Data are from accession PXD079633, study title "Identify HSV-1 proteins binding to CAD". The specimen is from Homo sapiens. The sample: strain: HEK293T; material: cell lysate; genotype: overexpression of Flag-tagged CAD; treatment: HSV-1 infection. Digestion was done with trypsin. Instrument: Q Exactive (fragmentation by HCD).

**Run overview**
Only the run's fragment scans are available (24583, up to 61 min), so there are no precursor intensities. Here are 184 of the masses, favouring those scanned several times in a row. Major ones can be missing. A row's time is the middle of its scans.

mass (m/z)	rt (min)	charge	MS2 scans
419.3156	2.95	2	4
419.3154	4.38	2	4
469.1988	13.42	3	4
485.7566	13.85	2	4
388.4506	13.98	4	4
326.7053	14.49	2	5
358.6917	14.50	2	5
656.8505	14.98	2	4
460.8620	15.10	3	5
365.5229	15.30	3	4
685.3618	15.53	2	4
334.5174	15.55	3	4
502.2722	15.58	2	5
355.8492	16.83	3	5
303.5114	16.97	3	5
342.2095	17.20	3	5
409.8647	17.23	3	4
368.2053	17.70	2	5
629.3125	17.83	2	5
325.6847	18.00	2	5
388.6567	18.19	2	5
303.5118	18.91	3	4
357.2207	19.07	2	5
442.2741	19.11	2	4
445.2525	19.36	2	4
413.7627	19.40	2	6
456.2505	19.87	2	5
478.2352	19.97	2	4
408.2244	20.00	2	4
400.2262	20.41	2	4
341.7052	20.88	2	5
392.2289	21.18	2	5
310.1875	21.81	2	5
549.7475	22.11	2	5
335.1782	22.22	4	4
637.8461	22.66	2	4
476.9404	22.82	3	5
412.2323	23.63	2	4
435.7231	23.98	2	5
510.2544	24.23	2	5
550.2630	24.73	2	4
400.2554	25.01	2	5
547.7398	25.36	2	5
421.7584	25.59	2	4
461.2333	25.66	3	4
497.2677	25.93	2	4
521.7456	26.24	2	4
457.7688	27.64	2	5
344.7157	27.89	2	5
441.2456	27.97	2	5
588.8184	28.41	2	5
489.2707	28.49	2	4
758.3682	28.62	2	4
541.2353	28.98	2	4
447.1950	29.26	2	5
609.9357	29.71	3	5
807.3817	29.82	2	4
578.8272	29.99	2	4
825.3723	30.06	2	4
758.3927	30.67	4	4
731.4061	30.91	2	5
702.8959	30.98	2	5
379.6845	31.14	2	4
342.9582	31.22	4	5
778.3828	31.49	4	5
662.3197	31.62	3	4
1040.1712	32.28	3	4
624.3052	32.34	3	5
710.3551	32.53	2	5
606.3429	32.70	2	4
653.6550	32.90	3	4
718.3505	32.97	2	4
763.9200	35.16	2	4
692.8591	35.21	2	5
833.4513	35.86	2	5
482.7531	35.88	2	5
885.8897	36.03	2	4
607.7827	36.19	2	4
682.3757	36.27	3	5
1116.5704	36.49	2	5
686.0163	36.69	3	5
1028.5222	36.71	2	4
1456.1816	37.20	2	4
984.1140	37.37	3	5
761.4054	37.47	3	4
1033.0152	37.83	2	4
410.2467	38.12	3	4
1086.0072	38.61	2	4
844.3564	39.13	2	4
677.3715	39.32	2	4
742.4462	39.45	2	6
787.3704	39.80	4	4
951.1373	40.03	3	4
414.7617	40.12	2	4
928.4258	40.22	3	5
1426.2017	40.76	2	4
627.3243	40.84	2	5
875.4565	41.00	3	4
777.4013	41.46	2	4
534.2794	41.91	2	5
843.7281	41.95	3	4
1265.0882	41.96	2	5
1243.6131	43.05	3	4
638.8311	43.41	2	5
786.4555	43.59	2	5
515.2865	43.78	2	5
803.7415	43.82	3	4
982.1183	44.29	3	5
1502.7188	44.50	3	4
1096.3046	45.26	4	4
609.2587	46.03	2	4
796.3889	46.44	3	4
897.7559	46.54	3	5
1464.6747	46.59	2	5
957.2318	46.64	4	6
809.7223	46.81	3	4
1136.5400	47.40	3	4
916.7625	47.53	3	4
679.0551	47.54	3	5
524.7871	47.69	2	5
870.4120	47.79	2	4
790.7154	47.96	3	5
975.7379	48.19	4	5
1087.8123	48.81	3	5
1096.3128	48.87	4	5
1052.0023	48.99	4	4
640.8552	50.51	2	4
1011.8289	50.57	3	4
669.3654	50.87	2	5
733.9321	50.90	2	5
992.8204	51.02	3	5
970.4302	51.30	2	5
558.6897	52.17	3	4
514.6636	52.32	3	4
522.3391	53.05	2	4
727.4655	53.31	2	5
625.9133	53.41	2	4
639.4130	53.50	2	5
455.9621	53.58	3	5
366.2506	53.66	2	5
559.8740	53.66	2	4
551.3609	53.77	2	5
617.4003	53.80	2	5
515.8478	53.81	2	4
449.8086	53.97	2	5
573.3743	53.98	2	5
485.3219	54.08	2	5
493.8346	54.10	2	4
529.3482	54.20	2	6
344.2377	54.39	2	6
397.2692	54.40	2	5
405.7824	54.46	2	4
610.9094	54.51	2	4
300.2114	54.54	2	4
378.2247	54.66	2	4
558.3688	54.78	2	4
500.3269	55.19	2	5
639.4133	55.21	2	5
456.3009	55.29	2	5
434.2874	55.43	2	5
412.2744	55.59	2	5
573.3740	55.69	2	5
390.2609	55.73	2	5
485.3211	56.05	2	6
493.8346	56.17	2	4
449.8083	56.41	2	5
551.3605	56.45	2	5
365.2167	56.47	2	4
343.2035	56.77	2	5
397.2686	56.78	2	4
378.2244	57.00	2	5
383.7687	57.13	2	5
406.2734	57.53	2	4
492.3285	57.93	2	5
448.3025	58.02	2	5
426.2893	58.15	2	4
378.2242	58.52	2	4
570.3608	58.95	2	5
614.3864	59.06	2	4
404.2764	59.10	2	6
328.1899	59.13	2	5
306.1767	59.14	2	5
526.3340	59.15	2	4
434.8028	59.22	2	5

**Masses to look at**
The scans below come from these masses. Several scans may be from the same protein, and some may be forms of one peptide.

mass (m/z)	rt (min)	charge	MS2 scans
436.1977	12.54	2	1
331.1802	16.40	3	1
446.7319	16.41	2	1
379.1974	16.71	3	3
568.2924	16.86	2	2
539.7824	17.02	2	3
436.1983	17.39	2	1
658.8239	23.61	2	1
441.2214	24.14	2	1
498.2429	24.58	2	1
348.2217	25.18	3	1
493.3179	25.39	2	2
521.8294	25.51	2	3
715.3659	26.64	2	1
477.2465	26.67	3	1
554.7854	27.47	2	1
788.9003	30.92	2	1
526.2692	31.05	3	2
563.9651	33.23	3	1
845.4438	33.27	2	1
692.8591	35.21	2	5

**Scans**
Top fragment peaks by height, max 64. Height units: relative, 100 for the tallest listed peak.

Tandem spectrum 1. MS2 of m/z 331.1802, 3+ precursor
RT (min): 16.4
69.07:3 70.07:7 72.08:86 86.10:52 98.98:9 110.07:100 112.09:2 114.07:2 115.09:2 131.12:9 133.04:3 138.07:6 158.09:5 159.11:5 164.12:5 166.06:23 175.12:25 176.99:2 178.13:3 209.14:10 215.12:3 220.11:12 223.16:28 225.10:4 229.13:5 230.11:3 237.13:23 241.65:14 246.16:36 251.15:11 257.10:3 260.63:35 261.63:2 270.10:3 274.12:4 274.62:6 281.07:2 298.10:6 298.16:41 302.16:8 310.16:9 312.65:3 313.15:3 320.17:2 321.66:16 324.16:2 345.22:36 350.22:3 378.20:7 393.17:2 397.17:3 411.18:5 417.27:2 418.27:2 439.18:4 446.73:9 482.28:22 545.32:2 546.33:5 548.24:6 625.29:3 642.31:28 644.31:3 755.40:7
Putative peptide: VHIC(+57.02)HVAR, probability 0.99
Fragment matches: y1 (175.12); y2 (246.16); y3 (345.22); y4 (482.28); y4^2 (241.65); y5 (642.31); y5^2 (321.66); y6 (755.40); y6^2 (378.20); y7^2 (446.73); y7^3 (298.16); b2 (237.13); b3 (350.22); b5^2 (324.16); y1-NH3 (158.09); y2-NH3 (229.13); y5-NH3 (625.29); y5-NH3^2 (313.15); a2 (209.14); int HI-CO (223.16); int HI (251.15); int IC(+57.02) (274.12); int C(+57.02)HV (397.17); int HIC(+57.02) (411.18); int HIC(+57.02)H (548.24); imm V (72.08); imm L/I (86.10); imm H (110.07); imm R-NH3 (112.09); imm C(cam) (133.04)

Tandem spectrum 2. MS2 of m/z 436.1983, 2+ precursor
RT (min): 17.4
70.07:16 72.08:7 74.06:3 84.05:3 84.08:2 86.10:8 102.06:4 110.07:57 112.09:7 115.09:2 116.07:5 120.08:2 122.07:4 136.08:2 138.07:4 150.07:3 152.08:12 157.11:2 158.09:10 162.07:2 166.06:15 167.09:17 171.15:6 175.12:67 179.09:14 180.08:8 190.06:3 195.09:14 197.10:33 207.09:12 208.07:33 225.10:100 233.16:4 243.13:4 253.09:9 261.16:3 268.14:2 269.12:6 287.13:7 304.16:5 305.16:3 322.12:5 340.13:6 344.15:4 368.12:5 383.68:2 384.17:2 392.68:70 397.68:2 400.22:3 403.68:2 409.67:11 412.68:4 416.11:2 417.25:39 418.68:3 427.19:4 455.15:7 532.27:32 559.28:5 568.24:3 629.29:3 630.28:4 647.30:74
Putative peptide: SHDDLER, probability 0.99
Fragment matches: y1 (175.12); y2 (304.16); y3 (417.25); y4 (532.27); y5 (647.30); y6^2 (392.68); b2 (225.10); b3 (340.13); b4 (455.15); b5 (568.24); y1-H2O (157.11); y1-NH3 (158.09); y2-NH3 (287.13); y5-H2O (629.29); y5-NH3 (630.28); y6-H2O^2 (383.68); b2-H2O (207.09); b3-H2O (322.12); a2 (197.10); parent-H2O^2 (427.19); int LE (243.13); int HD (253.09); int DDL (344.15); int HDD (368.12); imm E-H2O (84.05); imm L/I (86.10); imm E (102.06); imm H (110.07); imm R-NH3 (112.09)

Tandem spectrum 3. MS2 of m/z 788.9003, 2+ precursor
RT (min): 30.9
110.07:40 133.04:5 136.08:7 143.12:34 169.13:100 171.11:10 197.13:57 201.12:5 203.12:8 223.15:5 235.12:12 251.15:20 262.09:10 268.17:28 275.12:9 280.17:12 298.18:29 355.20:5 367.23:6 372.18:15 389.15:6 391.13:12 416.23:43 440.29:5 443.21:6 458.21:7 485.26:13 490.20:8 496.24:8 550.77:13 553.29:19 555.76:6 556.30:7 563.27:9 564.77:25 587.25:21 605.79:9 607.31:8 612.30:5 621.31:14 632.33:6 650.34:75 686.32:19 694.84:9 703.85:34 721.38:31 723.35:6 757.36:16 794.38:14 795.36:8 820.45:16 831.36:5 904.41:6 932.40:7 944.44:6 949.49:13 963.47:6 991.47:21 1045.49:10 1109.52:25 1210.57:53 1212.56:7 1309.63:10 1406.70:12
Putative peptide: GLPVTC(+57.02)EVAPHHLF, probability 0.99
Fragment matches: y3 (416.23); y4 (553.29); y5 (650.34); y6 (721.38); y7 (820.45); y8 (949.49); y9 (1109.52); y10 (1210.57); y10^2 (605.79); y11 (1309.63); y12 (1406.70); y12^2 (703.85); b2 (171.11); b3 (268.17); b4 (367.23); b7 (757.36); y12-H2O^2 (694.84); a2 (143.12); int PV-CO (169.13); int PV (197.13); int VT (201.12); int HL-CO (223.15); int PH (235.12); int HL (251.15); int TC(+57.02) (262.09); int HH (275.12); int PVT-H2O (280.17); int PVT (298.18); int PHH (372.18); int C(+57.02)EV (389.15); int TC(+57.02)E (391.13); int APHH (443.21); int PVTC(+57.02) (458.21); int PHHL (485.26); int VTC(+57.02)E (490.20); int PVTC(+57.02)E (587.25); int PVTC(+57.02)EV (686.32); imm H (110.07); imm C(cam) (133.04)

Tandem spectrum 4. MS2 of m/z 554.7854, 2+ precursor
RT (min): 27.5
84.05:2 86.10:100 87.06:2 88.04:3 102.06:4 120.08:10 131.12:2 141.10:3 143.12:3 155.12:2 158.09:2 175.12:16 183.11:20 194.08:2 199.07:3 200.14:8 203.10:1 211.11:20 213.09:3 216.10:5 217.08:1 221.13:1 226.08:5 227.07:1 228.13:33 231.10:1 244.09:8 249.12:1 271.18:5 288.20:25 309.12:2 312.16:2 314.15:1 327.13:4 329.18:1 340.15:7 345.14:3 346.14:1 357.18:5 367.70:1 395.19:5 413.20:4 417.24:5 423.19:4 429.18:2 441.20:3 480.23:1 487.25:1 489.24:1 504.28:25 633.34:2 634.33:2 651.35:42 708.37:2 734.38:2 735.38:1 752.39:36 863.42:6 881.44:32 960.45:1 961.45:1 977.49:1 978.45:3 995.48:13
Putative peptide: LNETFSELR, probability 0.99
Fragment matches: y1 (175.12); y2 (288.20); y3 (417.24); y4 (504.28); y5 (651.35); y6 (752.39); y7 (881.44); y8 (995.48); b2 (228.13); b3 (357.18); y1-NH3 (158.09); y2-NH3 (271.18); y4-NH3 (487.25); y5-H2O (633.34); y5-NH3 (634.33); y6-H2O (734.38); y6-H2O^2 (367.70); y7-H2O (863.42); y8-NH3 (978.45); y8-H2O^2 (489.24); b2-NH3 (211.11); b3-NH3 (340.15); b4-NH3 (441.20); a2 (200.14); a3 (329.18); int SE-H2O (199.07); int ET-CO (203.10); int ET-H2O (213.09); int NE-CO (216.10); int SE (217.08); int TF-CO (221.13); int NE-H2O (226.08); int ET (231.10); int NE (244.09); int TF (249.12); int NET-H2O (327.13); int NET (345.14); imm E-H2O (84.05); imm L/I (86.10); imm N (87.06); imm E (102.06); imm F (120.08)

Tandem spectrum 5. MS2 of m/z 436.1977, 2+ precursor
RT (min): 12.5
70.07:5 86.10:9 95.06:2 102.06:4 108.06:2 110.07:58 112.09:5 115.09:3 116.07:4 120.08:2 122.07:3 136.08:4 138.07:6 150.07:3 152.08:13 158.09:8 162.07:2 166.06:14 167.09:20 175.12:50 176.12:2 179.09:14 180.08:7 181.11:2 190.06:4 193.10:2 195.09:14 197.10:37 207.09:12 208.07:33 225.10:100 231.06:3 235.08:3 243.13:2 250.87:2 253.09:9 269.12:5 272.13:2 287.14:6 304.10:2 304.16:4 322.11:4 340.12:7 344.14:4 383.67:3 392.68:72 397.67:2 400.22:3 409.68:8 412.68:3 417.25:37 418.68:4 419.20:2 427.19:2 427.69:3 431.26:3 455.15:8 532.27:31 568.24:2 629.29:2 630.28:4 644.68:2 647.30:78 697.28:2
The same precursor as scan 2, but 5 min earlier. Shared peaks include scan 2's b4, b5, y1, y2, y3, y4, y5 and y6^2.
Putative peptide: SHDDLER, probability 0.99
Fragment matches: y1 (175.12); y2 (304.16); y3 (417.25); y4 (532.27); y5 (647.30); y6^2 (392.68); b2 (225.10); b3 (340.12); b4 (455.15); b5 (568.24); b6 (697.28); y1-NH3 (158.09); y2-NH3 (287.14); y3-NH3 (400.22); y5-H2O (629.29); y5-NH3 (630.28); y6-H2O^2 (383.67); b2-H2O (207.09); b3-H2O (322.11); a2 (197.10); parent-H2O^2 (427.19); int DD (231.06); int LE (243.13); int HD (253.09); int DDL (344.14); imm L/I (86.10); imm E (102.06); imm H (110.07); imm R-NH3 (112.09); y1+i (176.12); parent-H2O^2+i (427.69)

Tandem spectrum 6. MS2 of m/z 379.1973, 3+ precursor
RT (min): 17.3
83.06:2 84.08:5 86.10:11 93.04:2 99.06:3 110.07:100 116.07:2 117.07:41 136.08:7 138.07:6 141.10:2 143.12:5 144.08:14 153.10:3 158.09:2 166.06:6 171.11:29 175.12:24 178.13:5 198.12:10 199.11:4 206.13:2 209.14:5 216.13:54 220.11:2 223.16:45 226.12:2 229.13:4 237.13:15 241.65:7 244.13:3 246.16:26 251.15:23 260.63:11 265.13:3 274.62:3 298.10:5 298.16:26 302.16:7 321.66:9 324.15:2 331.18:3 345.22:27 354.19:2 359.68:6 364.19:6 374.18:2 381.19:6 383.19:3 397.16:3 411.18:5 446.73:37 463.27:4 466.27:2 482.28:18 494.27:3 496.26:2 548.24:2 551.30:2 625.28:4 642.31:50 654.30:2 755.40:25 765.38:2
Relative to scan 1, this peptide measures about 144.05 Da heavier. Shared peaks include that scan's y3, y4, y4^2, y5, y5^2, y6, y7^2 and y7^3. Moved by the same mass: that scan's b2 to 381.19 (b3 here), b3 to 494.27 (b4 here).
Putative peptide: (+57.02)-SVHIC(+57.02)HVAR, probability 0.85
Fragment matches: y1 (175.12); y2 (246.16); y3 (345.22); y4 (482.28); y4^2 (241.65); y5 (642.31); y5^2 (321.66); y6 (755.40); y7^2 (446.73); y7^3 (298.16); y8^2 (496.26); y8^3 (331.18); b2 (244.13); b3 (381.19); b4 (494.27); b5 (654.30); y1-NH3 (158.09); y2-NH3 (229.13); y5-NH3 (625.28); b2-H2O (226.12); a1 (117.07); a2 (216.13); int VA-CO (143.12); int VA (171.11); int VH-CO (209.14); int HI-CO (223.16); int VH (237.13); int HI (251.15); int C(+57.02)H (298.10); int C(+57.02)HV (397.16); int HIC(+57.02) (411.18); int HIC(+57.02)H (548.24); imm L/I (86.10); imm H (110.07)

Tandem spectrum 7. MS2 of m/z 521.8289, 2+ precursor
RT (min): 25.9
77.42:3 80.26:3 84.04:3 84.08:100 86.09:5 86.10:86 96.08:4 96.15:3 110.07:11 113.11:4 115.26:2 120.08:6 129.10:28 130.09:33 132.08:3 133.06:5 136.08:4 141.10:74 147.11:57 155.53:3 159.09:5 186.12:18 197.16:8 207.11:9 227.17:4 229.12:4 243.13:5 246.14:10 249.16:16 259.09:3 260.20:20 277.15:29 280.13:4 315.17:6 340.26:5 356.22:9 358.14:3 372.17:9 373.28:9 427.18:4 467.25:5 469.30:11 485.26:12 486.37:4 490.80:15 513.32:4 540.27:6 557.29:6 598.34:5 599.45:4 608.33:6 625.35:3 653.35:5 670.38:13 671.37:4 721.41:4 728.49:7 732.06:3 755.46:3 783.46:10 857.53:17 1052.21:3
Putative peptide: (+57.02)-KEEILLIK, probability 0.45; K(+57.02)EEILLIK, probability 0.45
The fragments leave the site open.
Fragment matches (top candidate): y1 (147.11); y2 (260.20); y3 (373.28); y4 (486.37); y5 (599.45); y6 (728.49); y7 (857.53); b1 (186.12); b2 (315.17); b4 (557.29); b5 (670.38); b6 (783.46); y1-H2O (129.10); y1-NH3 (130.09); b3-NH3 (427.18); b4-NH3 (540.27); b5-NH3 (653.35); parent-NH3^2 (513.32); int IL (227.17); int EI (243.13); int EE (259.09); int ILL (340.26); int EIL (356.22); int EEI (372.17); int EILL (469.30); int EEIL (485.26); imm E-H2O (84.04); imm K-NH3 (84.08); imm L/I (86.10)

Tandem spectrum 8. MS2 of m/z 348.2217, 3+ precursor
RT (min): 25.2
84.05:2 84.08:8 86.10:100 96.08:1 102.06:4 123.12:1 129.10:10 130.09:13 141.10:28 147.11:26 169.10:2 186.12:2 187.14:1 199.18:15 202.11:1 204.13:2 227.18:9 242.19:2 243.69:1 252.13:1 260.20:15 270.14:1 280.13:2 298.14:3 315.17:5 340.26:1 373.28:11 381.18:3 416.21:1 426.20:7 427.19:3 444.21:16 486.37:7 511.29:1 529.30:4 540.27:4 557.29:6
Putative peptide: (+57.02)-KEEILLIK, probability 0.85
Fragment matches: y1 (147.11); y2 (260.20); y3 (373.28); y3^2 (187.14); y4 (486.37); y4^2 (243.69); b1 (186.12); b2 (315.17); b3 (444.21); b4 (557.29); y1-H2O (129.10); y1-NH3 (130.09); y2-H2O (242.19); b2-NH3 (298.14); b3-H2O (426.20); b4-NH3 (540.27); b4-H2O^2 (270.14); a3 (416.21); a4 (529.30); int IL-CO (199.18); int IL (227.18); int ILL (340.26); imm E-H2O (84.05); imm K-NH3 (84.08); imm L/I (86.10); imm E (102.06)

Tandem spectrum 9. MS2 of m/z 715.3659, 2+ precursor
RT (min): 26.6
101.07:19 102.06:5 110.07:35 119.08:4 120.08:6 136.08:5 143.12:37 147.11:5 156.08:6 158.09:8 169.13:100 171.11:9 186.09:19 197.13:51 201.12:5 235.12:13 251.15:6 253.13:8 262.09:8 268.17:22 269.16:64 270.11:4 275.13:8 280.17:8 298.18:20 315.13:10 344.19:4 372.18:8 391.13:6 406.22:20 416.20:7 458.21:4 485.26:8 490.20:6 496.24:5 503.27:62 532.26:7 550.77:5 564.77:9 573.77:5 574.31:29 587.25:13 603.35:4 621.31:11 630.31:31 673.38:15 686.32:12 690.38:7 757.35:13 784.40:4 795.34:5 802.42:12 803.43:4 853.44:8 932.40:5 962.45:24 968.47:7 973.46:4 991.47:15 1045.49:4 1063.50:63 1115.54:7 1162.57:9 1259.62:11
Relative to scan 3, the neutral mass is about 147.07 Da lighter. Shared peaks include that scan's b2, b3 and b7. Moved by the same mass: that scan's y3 to 269.16 (y2 here), y4 to 406.22 (y3 here), y5 to 503.27 (y4 here), y6 to 574.31 (y5 here), y7 to 673.38 (y6 here).
Putative peptide: GLPVTC(+57.02)EVAPHHL, probability 0.99
Fragment matches: y2 (269.16); y3 (406.22); y4 (503.27); y5 (574.31); y6 (673.38); y7 (802.42); y8 (962.45); y9 (1063.50); y9^2 (532.26); y10 (1162.57); y11 (1259.62); y11^2 (630.31); b2 (171.11); b3 (268.17); b7 (757.35); y2-H2O (251.15); y4-H2O (485.26); y7-H2O (784.40); y9-H2O (1045.49); y11-H2O^2 (621.31); a2 (143.12); int PV-CO (169.13); int PV (197.13); int VT (201.12); int PH (235.12); int TC(+57.02) (262.09); int HH (275.13); int PVT-H2O (280.17); int PVT (298.18); int PHH (372.18); int TC(+57.02)E (391.13); int PVTC(+57.02) (458.21); int VTC(+57.02)E (490.20); int PVTC(+57.02)E (587.25); int PVTC(+57.02)EV (686.32); imm E (102.06); imm H (110.07)

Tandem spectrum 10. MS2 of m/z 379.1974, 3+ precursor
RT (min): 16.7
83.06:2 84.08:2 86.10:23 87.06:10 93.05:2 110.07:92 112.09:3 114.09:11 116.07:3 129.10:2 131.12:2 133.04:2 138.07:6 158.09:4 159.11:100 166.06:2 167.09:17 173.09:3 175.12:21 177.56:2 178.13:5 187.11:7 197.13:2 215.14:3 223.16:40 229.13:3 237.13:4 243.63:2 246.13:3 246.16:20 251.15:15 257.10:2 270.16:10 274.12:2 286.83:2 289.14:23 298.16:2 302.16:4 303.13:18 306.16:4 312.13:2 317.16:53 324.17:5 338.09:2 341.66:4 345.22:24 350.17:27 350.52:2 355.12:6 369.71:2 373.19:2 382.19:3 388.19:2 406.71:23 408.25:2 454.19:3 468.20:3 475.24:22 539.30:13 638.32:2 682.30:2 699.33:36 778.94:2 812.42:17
Same precursor as scan 6. A modification may sit on another residue here, which would move the fragments between the two sites. The peaks in common include that scan's y1, y2 and y3.
Putative peptide: SVHIC(+57.02)H(+57.02)VAR, probability 0.90
Fragment matches: y1 (175.12); y2 (246.16); y3 (345.22); y4 (539.30); y4^2 (270.16); y5 (699.33); y5^2 (350.17); y6 (812.42); y6^2 (406.71); y7^2 (475.24); y7^3 (317.16); b2 (187.11); b3 (324.17); y1-NH3 (158.09); y2-NH3 (229.13); y5-NH3 (682.30); y5-NH3^2 (341.66); b3-H2O (306.16); a2 (159.11); parent-H2O^3 (373.19); int HI-CO (223.16); int VH (237.13); int HI (251.15); int IC(+57.02) (274.12); int C(+57.02)H(+57.02) (355.12); int C(+57.02)H(+57.02)V (454.19); int IC(+57.02)H(+57.02) (468.20); imm L/I (86.10); imm H (110.07); imm R-NH3 (112.09); imm C(cam) (133.04)

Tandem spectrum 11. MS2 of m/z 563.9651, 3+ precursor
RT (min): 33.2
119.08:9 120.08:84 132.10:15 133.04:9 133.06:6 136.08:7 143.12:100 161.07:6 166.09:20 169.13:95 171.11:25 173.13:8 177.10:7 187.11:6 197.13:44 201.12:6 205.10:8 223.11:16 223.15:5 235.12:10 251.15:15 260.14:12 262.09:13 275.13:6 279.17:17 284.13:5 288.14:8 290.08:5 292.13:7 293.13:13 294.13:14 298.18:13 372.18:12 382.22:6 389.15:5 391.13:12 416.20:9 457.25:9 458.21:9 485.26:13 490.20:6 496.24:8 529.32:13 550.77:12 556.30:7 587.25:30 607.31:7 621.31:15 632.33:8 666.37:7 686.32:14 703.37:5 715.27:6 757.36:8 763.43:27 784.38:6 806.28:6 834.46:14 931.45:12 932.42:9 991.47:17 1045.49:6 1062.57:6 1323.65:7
Compared with scan 3, the neutral mass is about 113.09 Da heavier. Shared peaks include that scan's b2 and b7. Moved by the same mass: scan 3's y3 to 529.32 (y4 here), y4 to 666.37 (y5 here), y5 to 763.43 (y6 here), y6 to 834.46 (y7 here), y8 to 1062.57 (y9 here).
Putative peptide: GLPVTC(+57.02)EVAPHHLFL, probability 0.99
Fragment matches: y1 (132.10); y2 (279.17); y4 (529.32); y5 (666.37); y6 (763.43); y6^2 (382.22); y7 (834.46); y9 (1062.57); y11 (1323.65); b2 (171.11); b7 (757.36); a2 (143.12); int PVT (298.18); int PHH (372.18); int C(+57.02)EV (389.15); int TC(+57.02)E (391.13); int PVTC(+57.02) (458.21); int PHHL (485.26); int VTC(+57.02)E (490.20); int PVTC(+57.02)E (587.25); int PHHLF (632.33); int PVTC(+57.02)EV (686.32); imm F (120.08); imm C(cam) (133.04)

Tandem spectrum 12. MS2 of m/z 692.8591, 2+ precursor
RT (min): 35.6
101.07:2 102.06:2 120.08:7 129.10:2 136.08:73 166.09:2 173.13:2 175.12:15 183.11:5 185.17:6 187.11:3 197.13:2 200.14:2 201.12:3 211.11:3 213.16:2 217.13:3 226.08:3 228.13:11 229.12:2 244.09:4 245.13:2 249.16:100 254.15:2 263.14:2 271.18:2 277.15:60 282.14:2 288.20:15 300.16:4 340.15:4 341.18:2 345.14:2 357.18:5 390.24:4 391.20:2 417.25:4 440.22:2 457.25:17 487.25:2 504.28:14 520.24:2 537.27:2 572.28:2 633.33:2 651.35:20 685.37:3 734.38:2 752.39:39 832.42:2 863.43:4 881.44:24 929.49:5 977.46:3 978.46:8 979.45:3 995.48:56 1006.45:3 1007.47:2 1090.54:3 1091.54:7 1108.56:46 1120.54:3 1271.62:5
Relative to scan 4, this peptide measures about 276.15 Da heavier. Recurring here: scan 4's y1, y2, y3, y5, y6 and y8. Moved by the same mass: scan 4's b2 to 504.28 (b4 here).
Putative peptide: LYLNETFSELR, probability 0.99
Fragment matches: y1 (175.12); y2 (288.20); y3 (417.25); y5 (651.35); y6 (752.39); y8 (995.48); y9 (1108.56); y10 (1271.62); b2 (277.15); b3 (390.24); b4 (504.28); b6 (734.38); b7 (881.44); y2-NH3 (271.18); y8-H2O (977.46); y8-NH3 (978.46); y9-H2O (1090.54); y9-NH3 (1091.54); b4-NH3 (487.25); b7-H2O (863.43); a2 (249.16); int LN-CO (200.14); int NE-H2O (226.08); int LN (228.13); int NE (244.09); int NET (345.14); int LNE (357.18); int YLN (391.20); imm E (102.06); imm F (120.08); imm Y (136.08)

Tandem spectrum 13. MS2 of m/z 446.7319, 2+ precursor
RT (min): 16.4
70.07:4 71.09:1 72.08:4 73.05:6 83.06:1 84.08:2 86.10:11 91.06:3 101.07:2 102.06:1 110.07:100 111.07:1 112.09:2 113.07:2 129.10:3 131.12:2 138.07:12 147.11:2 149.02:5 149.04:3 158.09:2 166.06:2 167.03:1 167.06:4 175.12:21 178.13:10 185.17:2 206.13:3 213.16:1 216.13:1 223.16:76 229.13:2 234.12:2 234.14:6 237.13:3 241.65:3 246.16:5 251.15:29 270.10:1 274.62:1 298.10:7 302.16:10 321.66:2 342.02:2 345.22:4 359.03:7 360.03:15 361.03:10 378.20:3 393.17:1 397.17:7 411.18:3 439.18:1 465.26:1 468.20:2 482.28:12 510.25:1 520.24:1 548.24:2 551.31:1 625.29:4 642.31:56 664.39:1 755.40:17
Relative to scan 1, the neutral mass is about 99.07 Da lighter. The peaks in common include that scan's y2, y3, y4, y4^2, y5, y5^2, y6 and y6^2. Moved by the same mass, divided by the ion's charge: scan 1's b3 to 251.15 (b2 here), b5^2 to 274.62 (b4^2 here).
Putative peptide: HIC(+57.02)HVAR, probability 0.99
Fragment matches: y1 (175.12); y2 (246.16); y3 (345.22); y4 (482.28); y4^2 (241.65); y5 (642.31); y5^2 (321.66); y6 (755.40); y6^2 (378.20); b2 (251.15); b3 (411.18); b4 (548.24); b4^2 (274.62); y1-NH3 (158.09); y2-NH3 (229.13); y4-NH3 (465.26); y5-NH3 (625.29); b3-H2O (393.17); a2 (223.16); a4 (520.24); int HV (237.13); int C(+57.02)H-CO (270.10); int C(+57.02)H (298.10); int C(+57.02)HV (397.17); int C(+57.02)HVA (468.20); int IC(+57.02)HV (510.25); imm V (72.08); imm L/I (86.10); imm H (110.07); imm R-NH3 (112.09)

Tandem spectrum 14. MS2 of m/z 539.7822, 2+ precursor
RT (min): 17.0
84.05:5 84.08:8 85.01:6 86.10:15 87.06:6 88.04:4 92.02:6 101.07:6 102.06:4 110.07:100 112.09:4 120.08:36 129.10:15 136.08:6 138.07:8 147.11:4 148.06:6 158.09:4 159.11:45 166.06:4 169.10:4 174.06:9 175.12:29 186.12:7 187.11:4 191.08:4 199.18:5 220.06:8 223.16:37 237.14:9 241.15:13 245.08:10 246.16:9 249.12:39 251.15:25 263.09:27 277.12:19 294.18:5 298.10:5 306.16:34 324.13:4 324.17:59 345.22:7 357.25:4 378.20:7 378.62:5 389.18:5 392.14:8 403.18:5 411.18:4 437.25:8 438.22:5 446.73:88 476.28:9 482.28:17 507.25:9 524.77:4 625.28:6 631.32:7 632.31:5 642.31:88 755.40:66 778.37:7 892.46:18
Against scan 6, this peptide measures about 57.02 Da lighter. Recurring here: that scan's y1, y2, y3, y4, y5, y6 and y7^2. Shifted by that mass: that scan's b2 to 187.11, b3 to 324.17, b4 to 437.25.
Putative peptide: SVHIC(+57.02)HVAR, probability 0.99
Fragment matches: y1 (175.12); y2 (246.16); y3 (345.22); y4 (482.28); y5 (642.31); y6 (755.40); y6^2 (378.20); y7 (892.46); y7^2 (446.73); b2 (187.11); b3 (324.17); b4 (437.25); y1-NH3 (158.09); y5-NH3 (625.28); y7-NH3^2 (438.22); b2-H2O (169.10); b3-H2O (306.16); a2 (159.11); int HI-CO (223.16); int VH (237.14); int HI (251.15); int C(+57.02)H (298.10); int HIC(+57.02) (411.18); imm L/I (86.10); imm H (110.07); imm R-NH3 (112.09)

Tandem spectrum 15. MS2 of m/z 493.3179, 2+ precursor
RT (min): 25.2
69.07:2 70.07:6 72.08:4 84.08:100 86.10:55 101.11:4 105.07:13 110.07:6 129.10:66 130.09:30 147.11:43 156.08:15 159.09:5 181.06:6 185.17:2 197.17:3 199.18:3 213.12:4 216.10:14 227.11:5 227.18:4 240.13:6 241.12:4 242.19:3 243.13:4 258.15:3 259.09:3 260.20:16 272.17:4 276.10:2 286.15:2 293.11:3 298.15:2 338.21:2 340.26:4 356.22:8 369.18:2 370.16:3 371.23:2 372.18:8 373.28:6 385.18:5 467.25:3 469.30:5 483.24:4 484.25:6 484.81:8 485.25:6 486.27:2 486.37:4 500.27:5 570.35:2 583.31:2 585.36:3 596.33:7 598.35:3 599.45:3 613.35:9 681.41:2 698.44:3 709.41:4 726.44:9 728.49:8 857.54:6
Compared with scan 8, this peptide measures about 57.02 Da lighter. Recurring here: that scan's y1, y2, y3 and y4. Shifted by that mass: scan 8's b2 to 258.15, b4 to 500.27.
Putative peptide: KEEILLIK, probability 0.99
Fragment matches: y1 (147.11); y2 (260.20); y3 (373.28); y4 (486.37); y5 (599.45); y6 (728.49); y7 (857.54); b2 (258.15); b4 (500.27); b5 (613.35); b6 (726.44); y1-H2O (129.10); y1-NH3 (130.09); y2-H2O (242.19); b2-H2O (240.13); b2-NH3 (241.12); b3-H2O (369.18); b3-NH3 (370.16); b4-NH3 (483.24); b5-NH3 (596.33); b6-NH3 (709.41); a1 (101.11); a5 (585.36); a6 (698.44); parent-NH3^2 (484.81); int IL-CO (199.18); int IL (227.18); int EI (243.13); int EE (259.09); int EIL-H2O (338.21); int ILL (340.26); int EIL (356.22); int EEI (372.18); int EILL (469.30); imm K-NH3 (84.08); imm L/I (86.10)

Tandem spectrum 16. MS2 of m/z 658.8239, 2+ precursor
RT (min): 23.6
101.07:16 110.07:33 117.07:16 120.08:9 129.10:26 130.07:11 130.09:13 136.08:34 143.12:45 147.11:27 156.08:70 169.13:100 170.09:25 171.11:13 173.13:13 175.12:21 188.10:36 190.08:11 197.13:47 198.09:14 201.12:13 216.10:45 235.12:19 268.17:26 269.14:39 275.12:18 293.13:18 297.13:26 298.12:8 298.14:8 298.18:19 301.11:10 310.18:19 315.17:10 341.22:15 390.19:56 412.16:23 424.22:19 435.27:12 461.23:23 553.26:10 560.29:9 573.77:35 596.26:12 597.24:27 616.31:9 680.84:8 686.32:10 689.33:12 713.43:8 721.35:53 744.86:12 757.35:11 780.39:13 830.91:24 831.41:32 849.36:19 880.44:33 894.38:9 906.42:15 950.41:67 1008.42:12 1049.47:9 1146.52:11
Against scan 9, this peptide measures about 113.08 Da lighter. Shared peaks include that scan's b2, b3 and b7. Moved by the same mass: that scan's y2 to 156.08 (y1 here), y3 to 293.13 (y2 here), y4 to 390.19 (y3 here), y5 to 461.23 (y4 here), y6 to 560.29 (y5 here).
Putative peptide: GLPVTC(+57.02)EVAPHH, probability 0.99
Fragment matches: y1 (156.08); y2 (293.13); y3 (390.19); y4 (461.23); y5 (560.29); y6 (689.33); y7 (849.36); y8 (950.41); y9 (1049.47); y10 (1146.52); y10^2 (573.77); b2 (171.11); b3 (268.17); b7 (757.35); y2-H2O (275.12); a2 (143.12); int PVT (298.18); int PVTC(+57.02)EV (686.32); imm H (110.07)

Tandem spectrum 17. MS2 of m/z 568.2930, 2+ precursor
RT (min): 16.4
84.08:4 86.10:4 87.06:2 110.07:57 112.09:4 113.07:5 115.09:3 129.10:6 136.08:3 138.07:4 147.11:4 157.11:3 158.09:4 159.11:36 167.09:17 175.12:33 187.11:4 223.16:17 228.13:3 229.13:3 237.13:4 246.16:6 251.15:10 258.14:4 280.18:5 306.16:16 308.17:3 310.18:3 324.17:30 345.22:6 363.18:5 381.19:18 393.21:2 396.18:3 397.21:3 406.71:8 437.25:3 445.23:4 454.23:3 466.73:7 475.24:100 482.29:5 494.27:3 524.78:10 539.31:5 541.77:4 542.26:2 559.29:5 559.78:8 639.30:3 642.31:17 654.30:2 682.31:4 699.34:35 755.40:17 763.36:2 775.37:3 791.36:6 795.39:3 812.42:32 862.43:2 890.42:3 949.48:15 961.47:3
Same neutral mass as scan 10, at another charge and at about the same time. Recurring here: that scan's y1, y2, y3, y4, y5, y6, y6^2 and y7^2.
Putative peptide: SVHIC(+57.02)H(+57.02)VAR, probability 0.75
Fragment matches: y1 (175.12); y2 (246.16); y3 (345.22); y4 (539.31); y5 (699.34); y6 (812.42); y6^2 (406.71); y7 (949.48); y7^2 (475.24); y8^2 (524.78); b2 (187.11); b3 (324.17); b4 (437.25); b6 (791.36); b6^2 (396.18); b7 (890.42); b8 (961.47); y1-H2O (157.11); y1-NH3 (158.09); y2-NH3 (229.13); y5-NH3 (682.31); y6-NH3 (795.39); y7-NH3^2 (466.73); b3-H2O (306.16); a2 (159.11); a6 (763.36); parent-H2O^2 (559.29); parent-NH3^2 (559.78); int HI-CO (223.16); int VH (237.13); int HI (251.15); imm L/I (86.10); imm H (110.07); imm R-NH3 (112.09)

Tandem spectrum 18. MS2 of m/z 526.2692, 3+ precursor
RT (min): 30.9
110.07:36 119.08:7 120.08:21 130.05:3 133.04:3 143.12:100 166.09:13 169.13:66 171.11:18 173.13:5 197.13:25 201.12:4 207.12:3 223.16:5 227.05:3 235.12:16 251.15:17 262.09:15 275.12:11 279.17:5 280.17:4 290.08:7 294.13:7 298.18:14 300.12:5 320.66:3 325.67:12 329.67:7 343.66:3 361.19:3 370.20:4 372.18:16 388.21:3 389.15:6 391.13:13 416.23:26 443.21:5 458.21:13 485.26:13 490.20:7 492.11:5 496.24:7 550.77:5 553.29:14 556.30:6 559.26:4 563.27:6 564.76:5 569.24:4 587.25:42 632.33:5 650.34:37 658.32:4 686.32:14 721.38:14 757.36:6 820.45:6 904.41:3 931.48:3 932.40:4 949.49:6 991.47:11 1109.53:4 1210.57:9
Same neutral mass as scan 3, at another charge and at about the same time. The peaks in common include that scan's y3, y4, y5, y6, y7, y8, y9 and y10.
Putative peptide: GLPVTC(+57.02)EVAPHHLF, probability 0.99
Fragment matches: y1 (166.09); y2 (279.17); y3 (416.23); y4 (553.29); y5 (650.34); y5^2 (325.67); y6 (721.38); y6^2 (361.19); y7 (820.45); y8 (949.49); y9 (1109.53); y10 (1210.57); b2 (171.11); b7 (757.36); y8-H2O (931.48); a2 (143.12); int PV-CO (169.13); int VT-CO (173.13); int PV (197.13); int VT (201.12); int PH-CO (207.12); int HL-CO (223.16); int PH (235.12); int HL (251.15); int TC(+57.02) (262.09); int HH (275.12); int PVT-H2O (280.17); int C(+57.02)E (290.08); int PVT (298.18); int PHH (372.18); int HHL (388.21); int C(+57.02)EV (389.15); int TC(+57.02)E (391.13); int APHH (443.21); int PVTC(+57.02) (458.21); int PHHL (485.26); int VTC(+57.02)E (490.20); int PVTC(+57.02)E (587.25); int PVTC(+57.02)EV (686.32); imm H (110.07); imm F (120.08); imm C(cam) (133.04)

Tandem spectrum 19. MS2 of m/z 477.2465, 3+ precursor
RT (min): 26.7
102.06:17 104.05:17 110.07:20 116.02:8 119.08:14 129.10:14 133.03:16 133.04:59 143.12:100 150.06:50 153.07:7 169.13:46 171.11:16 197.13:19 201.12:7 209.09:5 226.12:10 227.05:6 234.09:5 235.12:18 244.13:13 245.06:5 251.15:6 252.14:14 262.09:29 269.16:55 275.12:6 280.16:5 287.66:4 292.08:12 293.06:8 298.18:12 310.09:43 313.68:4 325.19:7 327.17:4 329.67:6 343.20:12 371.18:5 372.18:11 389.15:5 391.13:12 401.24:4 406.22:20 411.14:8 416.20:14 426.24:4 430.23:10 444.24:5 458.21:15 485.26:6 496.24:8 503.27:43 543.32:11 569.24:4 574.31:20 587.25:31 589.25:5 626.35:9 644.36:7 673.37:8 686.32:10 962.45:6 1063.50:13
The same neutral mass as scan 9, in a different charge state and at about the same time. Recurring here: scan 9's b2, y2, y3, y4, y5, y6, y8 and y9.
Putative peptide: GLPVTC(+57.02)EVAPHHL, probability 0.99
Fragment matches: y2 (269.16); y3 (406.22); y4 (503.27); y4^2 (252.14); y5 (574.31); y5^2 (287.66); y6 (673.37); y8 (962.45); y9 (1063.50); b2 (171.11); y2-H2O (251.15); y4-H2O (485.26); a2 (143.12); int PVT-H2O (280.16); int PVT (298.18); int PHH (372.18); int C(+57.02)EV (389.15); int TC(+57.02)E (391.13); int PVTC(+57.02) (458.21); int PVTC(+57.02)E (587.25); int PVTC(+57.02)EV (686.32); imm E (102.06); imm H (110.07); imm C(cam) (133.04)

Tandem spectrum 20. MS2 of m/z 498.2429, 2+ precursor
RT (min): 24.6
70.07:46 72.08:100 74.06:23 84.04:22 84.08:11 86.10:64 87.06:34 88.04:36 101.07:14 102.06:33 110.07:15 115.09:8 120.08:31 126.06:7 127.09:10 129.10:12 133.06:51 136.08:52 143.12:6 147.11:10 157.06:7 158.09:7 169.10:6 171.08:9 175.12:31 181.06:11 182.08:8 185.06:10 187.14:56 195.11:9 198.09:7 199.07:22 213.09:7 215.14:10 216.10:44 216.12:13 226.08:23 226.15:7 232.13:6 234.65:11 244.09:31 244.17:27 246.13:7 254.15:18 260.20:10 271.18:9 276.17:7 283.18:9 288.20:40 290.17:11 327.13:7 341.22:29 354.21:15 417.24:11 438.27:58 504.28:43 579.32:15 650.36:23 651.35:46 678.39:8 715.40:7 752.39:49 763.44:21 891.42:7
Against scan 4, the neutral mass is about 113.08 Da lighter. Shared peaks include that scan's y1, y2, y3, y4, y5 and y6. Moved by the same mass: scan 4's b3 to 244.09 (b2 here).
Putative peptide: NETFSELR, probability 0.99
Fragment matches: y1 (175.12); y2 (288.20); y3 (417.24); y4 (504.28); y5 (651.35); y6 (752.39); b2 (244.09); y1-NH3 (158.09); y2-NH3 (271.18); b2-H2O (226.08); b3-H2O (327.13); a1 (87.06); a2 (216.10); imm T (74.06); imm E-H2O (84.04); imm L/I (86.10); imm E (102.06); imm F (120.08)

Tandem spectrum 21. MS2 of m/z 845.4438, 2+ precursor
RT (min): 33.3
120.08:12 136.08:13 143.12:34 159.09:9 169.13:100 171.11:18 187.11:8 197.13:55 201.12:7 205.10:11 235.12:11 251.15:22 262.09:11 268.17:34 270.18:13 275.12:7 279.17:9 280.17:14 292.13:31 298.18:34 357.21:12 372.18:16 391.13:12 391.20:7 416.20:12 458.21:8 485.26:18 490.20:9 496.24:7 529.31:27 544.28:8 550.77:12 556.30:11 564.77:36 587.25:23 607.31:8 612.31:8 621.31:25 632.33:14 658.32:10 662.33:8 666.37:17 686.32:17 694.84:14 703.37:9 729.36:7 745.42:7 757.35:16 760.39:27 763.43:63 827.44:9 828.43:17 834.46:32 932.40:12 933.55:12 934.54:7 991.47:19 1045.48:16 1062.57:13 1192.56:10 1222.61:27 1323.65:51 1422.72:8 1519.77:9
Same neutral mass as scan 11, in a different charge state and at about the same time. Shared peaks include scan 11's b7, y2, y4, y5, y6, y7, y9 and y11.
Putative peptide: GLPVTC(+57.02)EVAPHHLFL, probability 0.99
Fragment matches: y2 (279.17); y4 (529.31); y5 (666.37); y6 (763.43); y7 (834.46); y9 (1062.57); y10 (1222.61); y11 (1323.65); y11^2 (662.33); y12 (1422.72); y13 (1519.77); y13^2 (760.39); b2 (171.11); b3 (268.17); b7 (757.35); a2 (143.12); a7 (729.36); int PVT-H2O (280.17); int PVT (298.18); int PHH (372.18); int TC(+57.02)E (391.13); int PVTC(+57.02) (458.21); int PHHL (485.26); int VTC(+57.02)E (490.20); int PVTC(+57.02)E (587.25); int PHHLF (632.33); int PVTC(+57.02)EV (686.32); imm F (120.08)

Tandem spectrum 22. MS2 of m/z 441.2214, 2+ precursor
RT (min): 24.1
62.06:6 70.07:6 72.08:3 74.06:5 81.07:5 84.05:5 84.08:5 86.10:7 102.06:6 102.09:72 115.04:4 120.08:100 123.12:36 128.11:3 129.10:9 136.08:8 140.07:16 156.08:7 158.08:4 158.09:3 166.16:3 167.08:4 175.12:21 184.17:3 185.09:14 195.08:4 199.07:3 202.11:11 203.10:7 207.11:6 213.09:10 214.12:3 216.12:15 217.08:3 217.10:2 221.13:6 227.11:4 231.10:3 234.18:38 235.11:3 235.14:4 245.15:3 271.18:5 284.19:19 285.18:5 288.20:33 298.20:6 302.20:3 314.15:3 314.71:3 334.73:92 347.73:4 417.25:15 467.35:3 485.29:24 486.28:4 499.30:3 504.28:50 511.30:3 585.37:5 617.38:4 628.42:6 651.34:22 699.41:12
Compared with scan 20, this peptide measures about 114.04 Da lighter. Shared peaks include that scan's y1, y2, y3, y4 and y5.
Putative peptide: ETFSELR, probability 0.99
Fragment matches: y1 (175.12); y2 (288.20); y3 (417.25); y4 (504.28); y5 (651.34); b2 (231.10); y1-NH3 (158.09); y2-NH3 (271.18); b2-H2O (213.09); a1 (102.06); a2 (203.10); imm T (74.06); imm E-H2O (84.05); imm L/I (86.10); imm F (120.08)

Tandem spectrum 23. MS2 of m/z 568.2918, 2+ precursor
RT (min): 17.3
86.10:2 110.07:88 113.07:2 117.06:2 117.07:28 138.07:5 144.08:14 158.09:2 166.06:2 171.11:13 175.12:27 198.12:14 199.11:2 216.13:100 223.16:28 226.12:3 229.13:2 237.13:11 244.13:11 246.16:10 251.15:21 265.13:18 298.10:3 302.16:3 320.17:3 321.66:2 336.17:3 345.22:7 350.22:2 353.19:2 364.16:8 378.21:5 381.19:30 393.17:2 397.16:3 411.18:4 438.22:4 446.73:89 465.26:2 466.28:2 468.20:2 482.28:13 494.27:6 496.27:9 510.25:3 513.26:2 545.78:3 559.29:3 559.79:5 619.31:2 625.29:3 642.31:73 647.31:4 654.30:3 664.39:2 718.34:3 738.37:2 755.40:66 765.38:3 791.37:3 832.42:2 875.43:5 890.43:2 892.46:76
The same neutral mass as scan 6, in a different charge state and at about the same time. Recurring here: that scan's y2, y3, y4, y5, y5^2, y6, y7^2 and y8^2.
Putative peptide: (+57.02)-SVHIC(+57.02)HVAR, probability 0.85
Fragment matches: y1 (175.12); y2 (246.16); y3 (345.22); y4 (482.28); y5 (642.31); y5^2 (321.66); y6 (755.40); y7 (892.46); y7^2 (446.73); y8^2 (496.27); b2 (244.13); b3 (381.19); b4 (494.27); b5 (654.30); b6 (791.37); b7 (890.43); y1-NH3 (158.09); y2-NH3 (229.13); y4-NH3 (465.26); y5-NH3 (625.29); y6-NH3 (738.37); y7-NH3 (875.43); y7-NH3^2 (438.22); b2-H2O (226.12); a1 (117.07); a2 (216.13); a3 (353.19); a4 (466.28); parent-H2O^2 (559.29); int VA (171.11); int HI-CO (223.16); int VH (237.13); int HI (251.15); int C(+57.02)H (298.10); int VHI (350.22); int C(+57.02)HV (397.16); int HIC(+57.02) (411.18); int C(+57.02)HVA (468.20); int VHIC(+57.02) (510.25); imm L/I (86.10); imm H (110.07)

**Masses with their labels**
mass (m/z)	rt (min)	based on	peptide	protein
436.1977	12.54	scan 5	SHDDLER	CAD
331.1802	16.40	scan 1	VHIC(+57.02)HVAR	CAD
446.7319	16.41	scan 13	HIC(+57.02)HVAR	CAD
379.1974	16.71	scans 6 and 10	SVHIC(+57.02)H(+57.02)VAR	CAD
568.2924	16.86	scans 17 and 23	(+57.02)-SVHIC(+57.02)HVAR	CAD
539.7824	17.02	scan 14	SVHIC(+57.02)HVAR	CAD
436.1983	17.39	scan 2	SHDDLER	CAD
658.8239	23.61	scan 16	GLPVTC(+57.02)EVAPHH	CAD
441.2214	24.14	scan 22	ETFSELR	CAD
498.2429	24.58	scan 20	NETFSELR	CAD
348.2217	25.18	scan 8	(+57.02)-KEEILLIK	CAD
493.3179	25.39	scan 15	KEEILLIK	CAD
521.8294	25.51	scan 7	(+57.02)-KEEILLIK (site uncertain)	CAD
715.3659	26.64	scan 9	GLPVTC(+57.02)EVAPHHL	CAD
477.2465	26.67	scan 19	GLPVTC(+57.02)EVAPHHL	CAD
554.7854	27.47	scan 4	LNETFSELR	CAD
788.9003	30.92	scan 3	GLPVTC(+57.02)EVAPHHLF	CAD
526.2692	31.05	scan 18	GLPVTC(+57.02)EVAPHHLF	CAD
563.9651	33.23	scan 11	GLPVTC(+57.02)EVAPHHLFL	CAD
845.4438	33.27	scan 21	GLPVTC(+57.02)EVAPHHLFL	CAD
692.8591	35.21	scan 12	LYLNETFSELR	CAD

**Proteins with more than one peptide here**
- Scans 1, 2, 3, 4, 5, 6, 7, 8, 9, 10, 11, 12, 13, 14, 15, 16, 18, 19, 20, 21, 22 and 23: 13 peptides of Multifunctional protein CAD (CAD, P27708). These scans cover residues 1557-1567, 1609-1625 and 1631-1652 of its 2225 residues. Scan 17 may belong here too.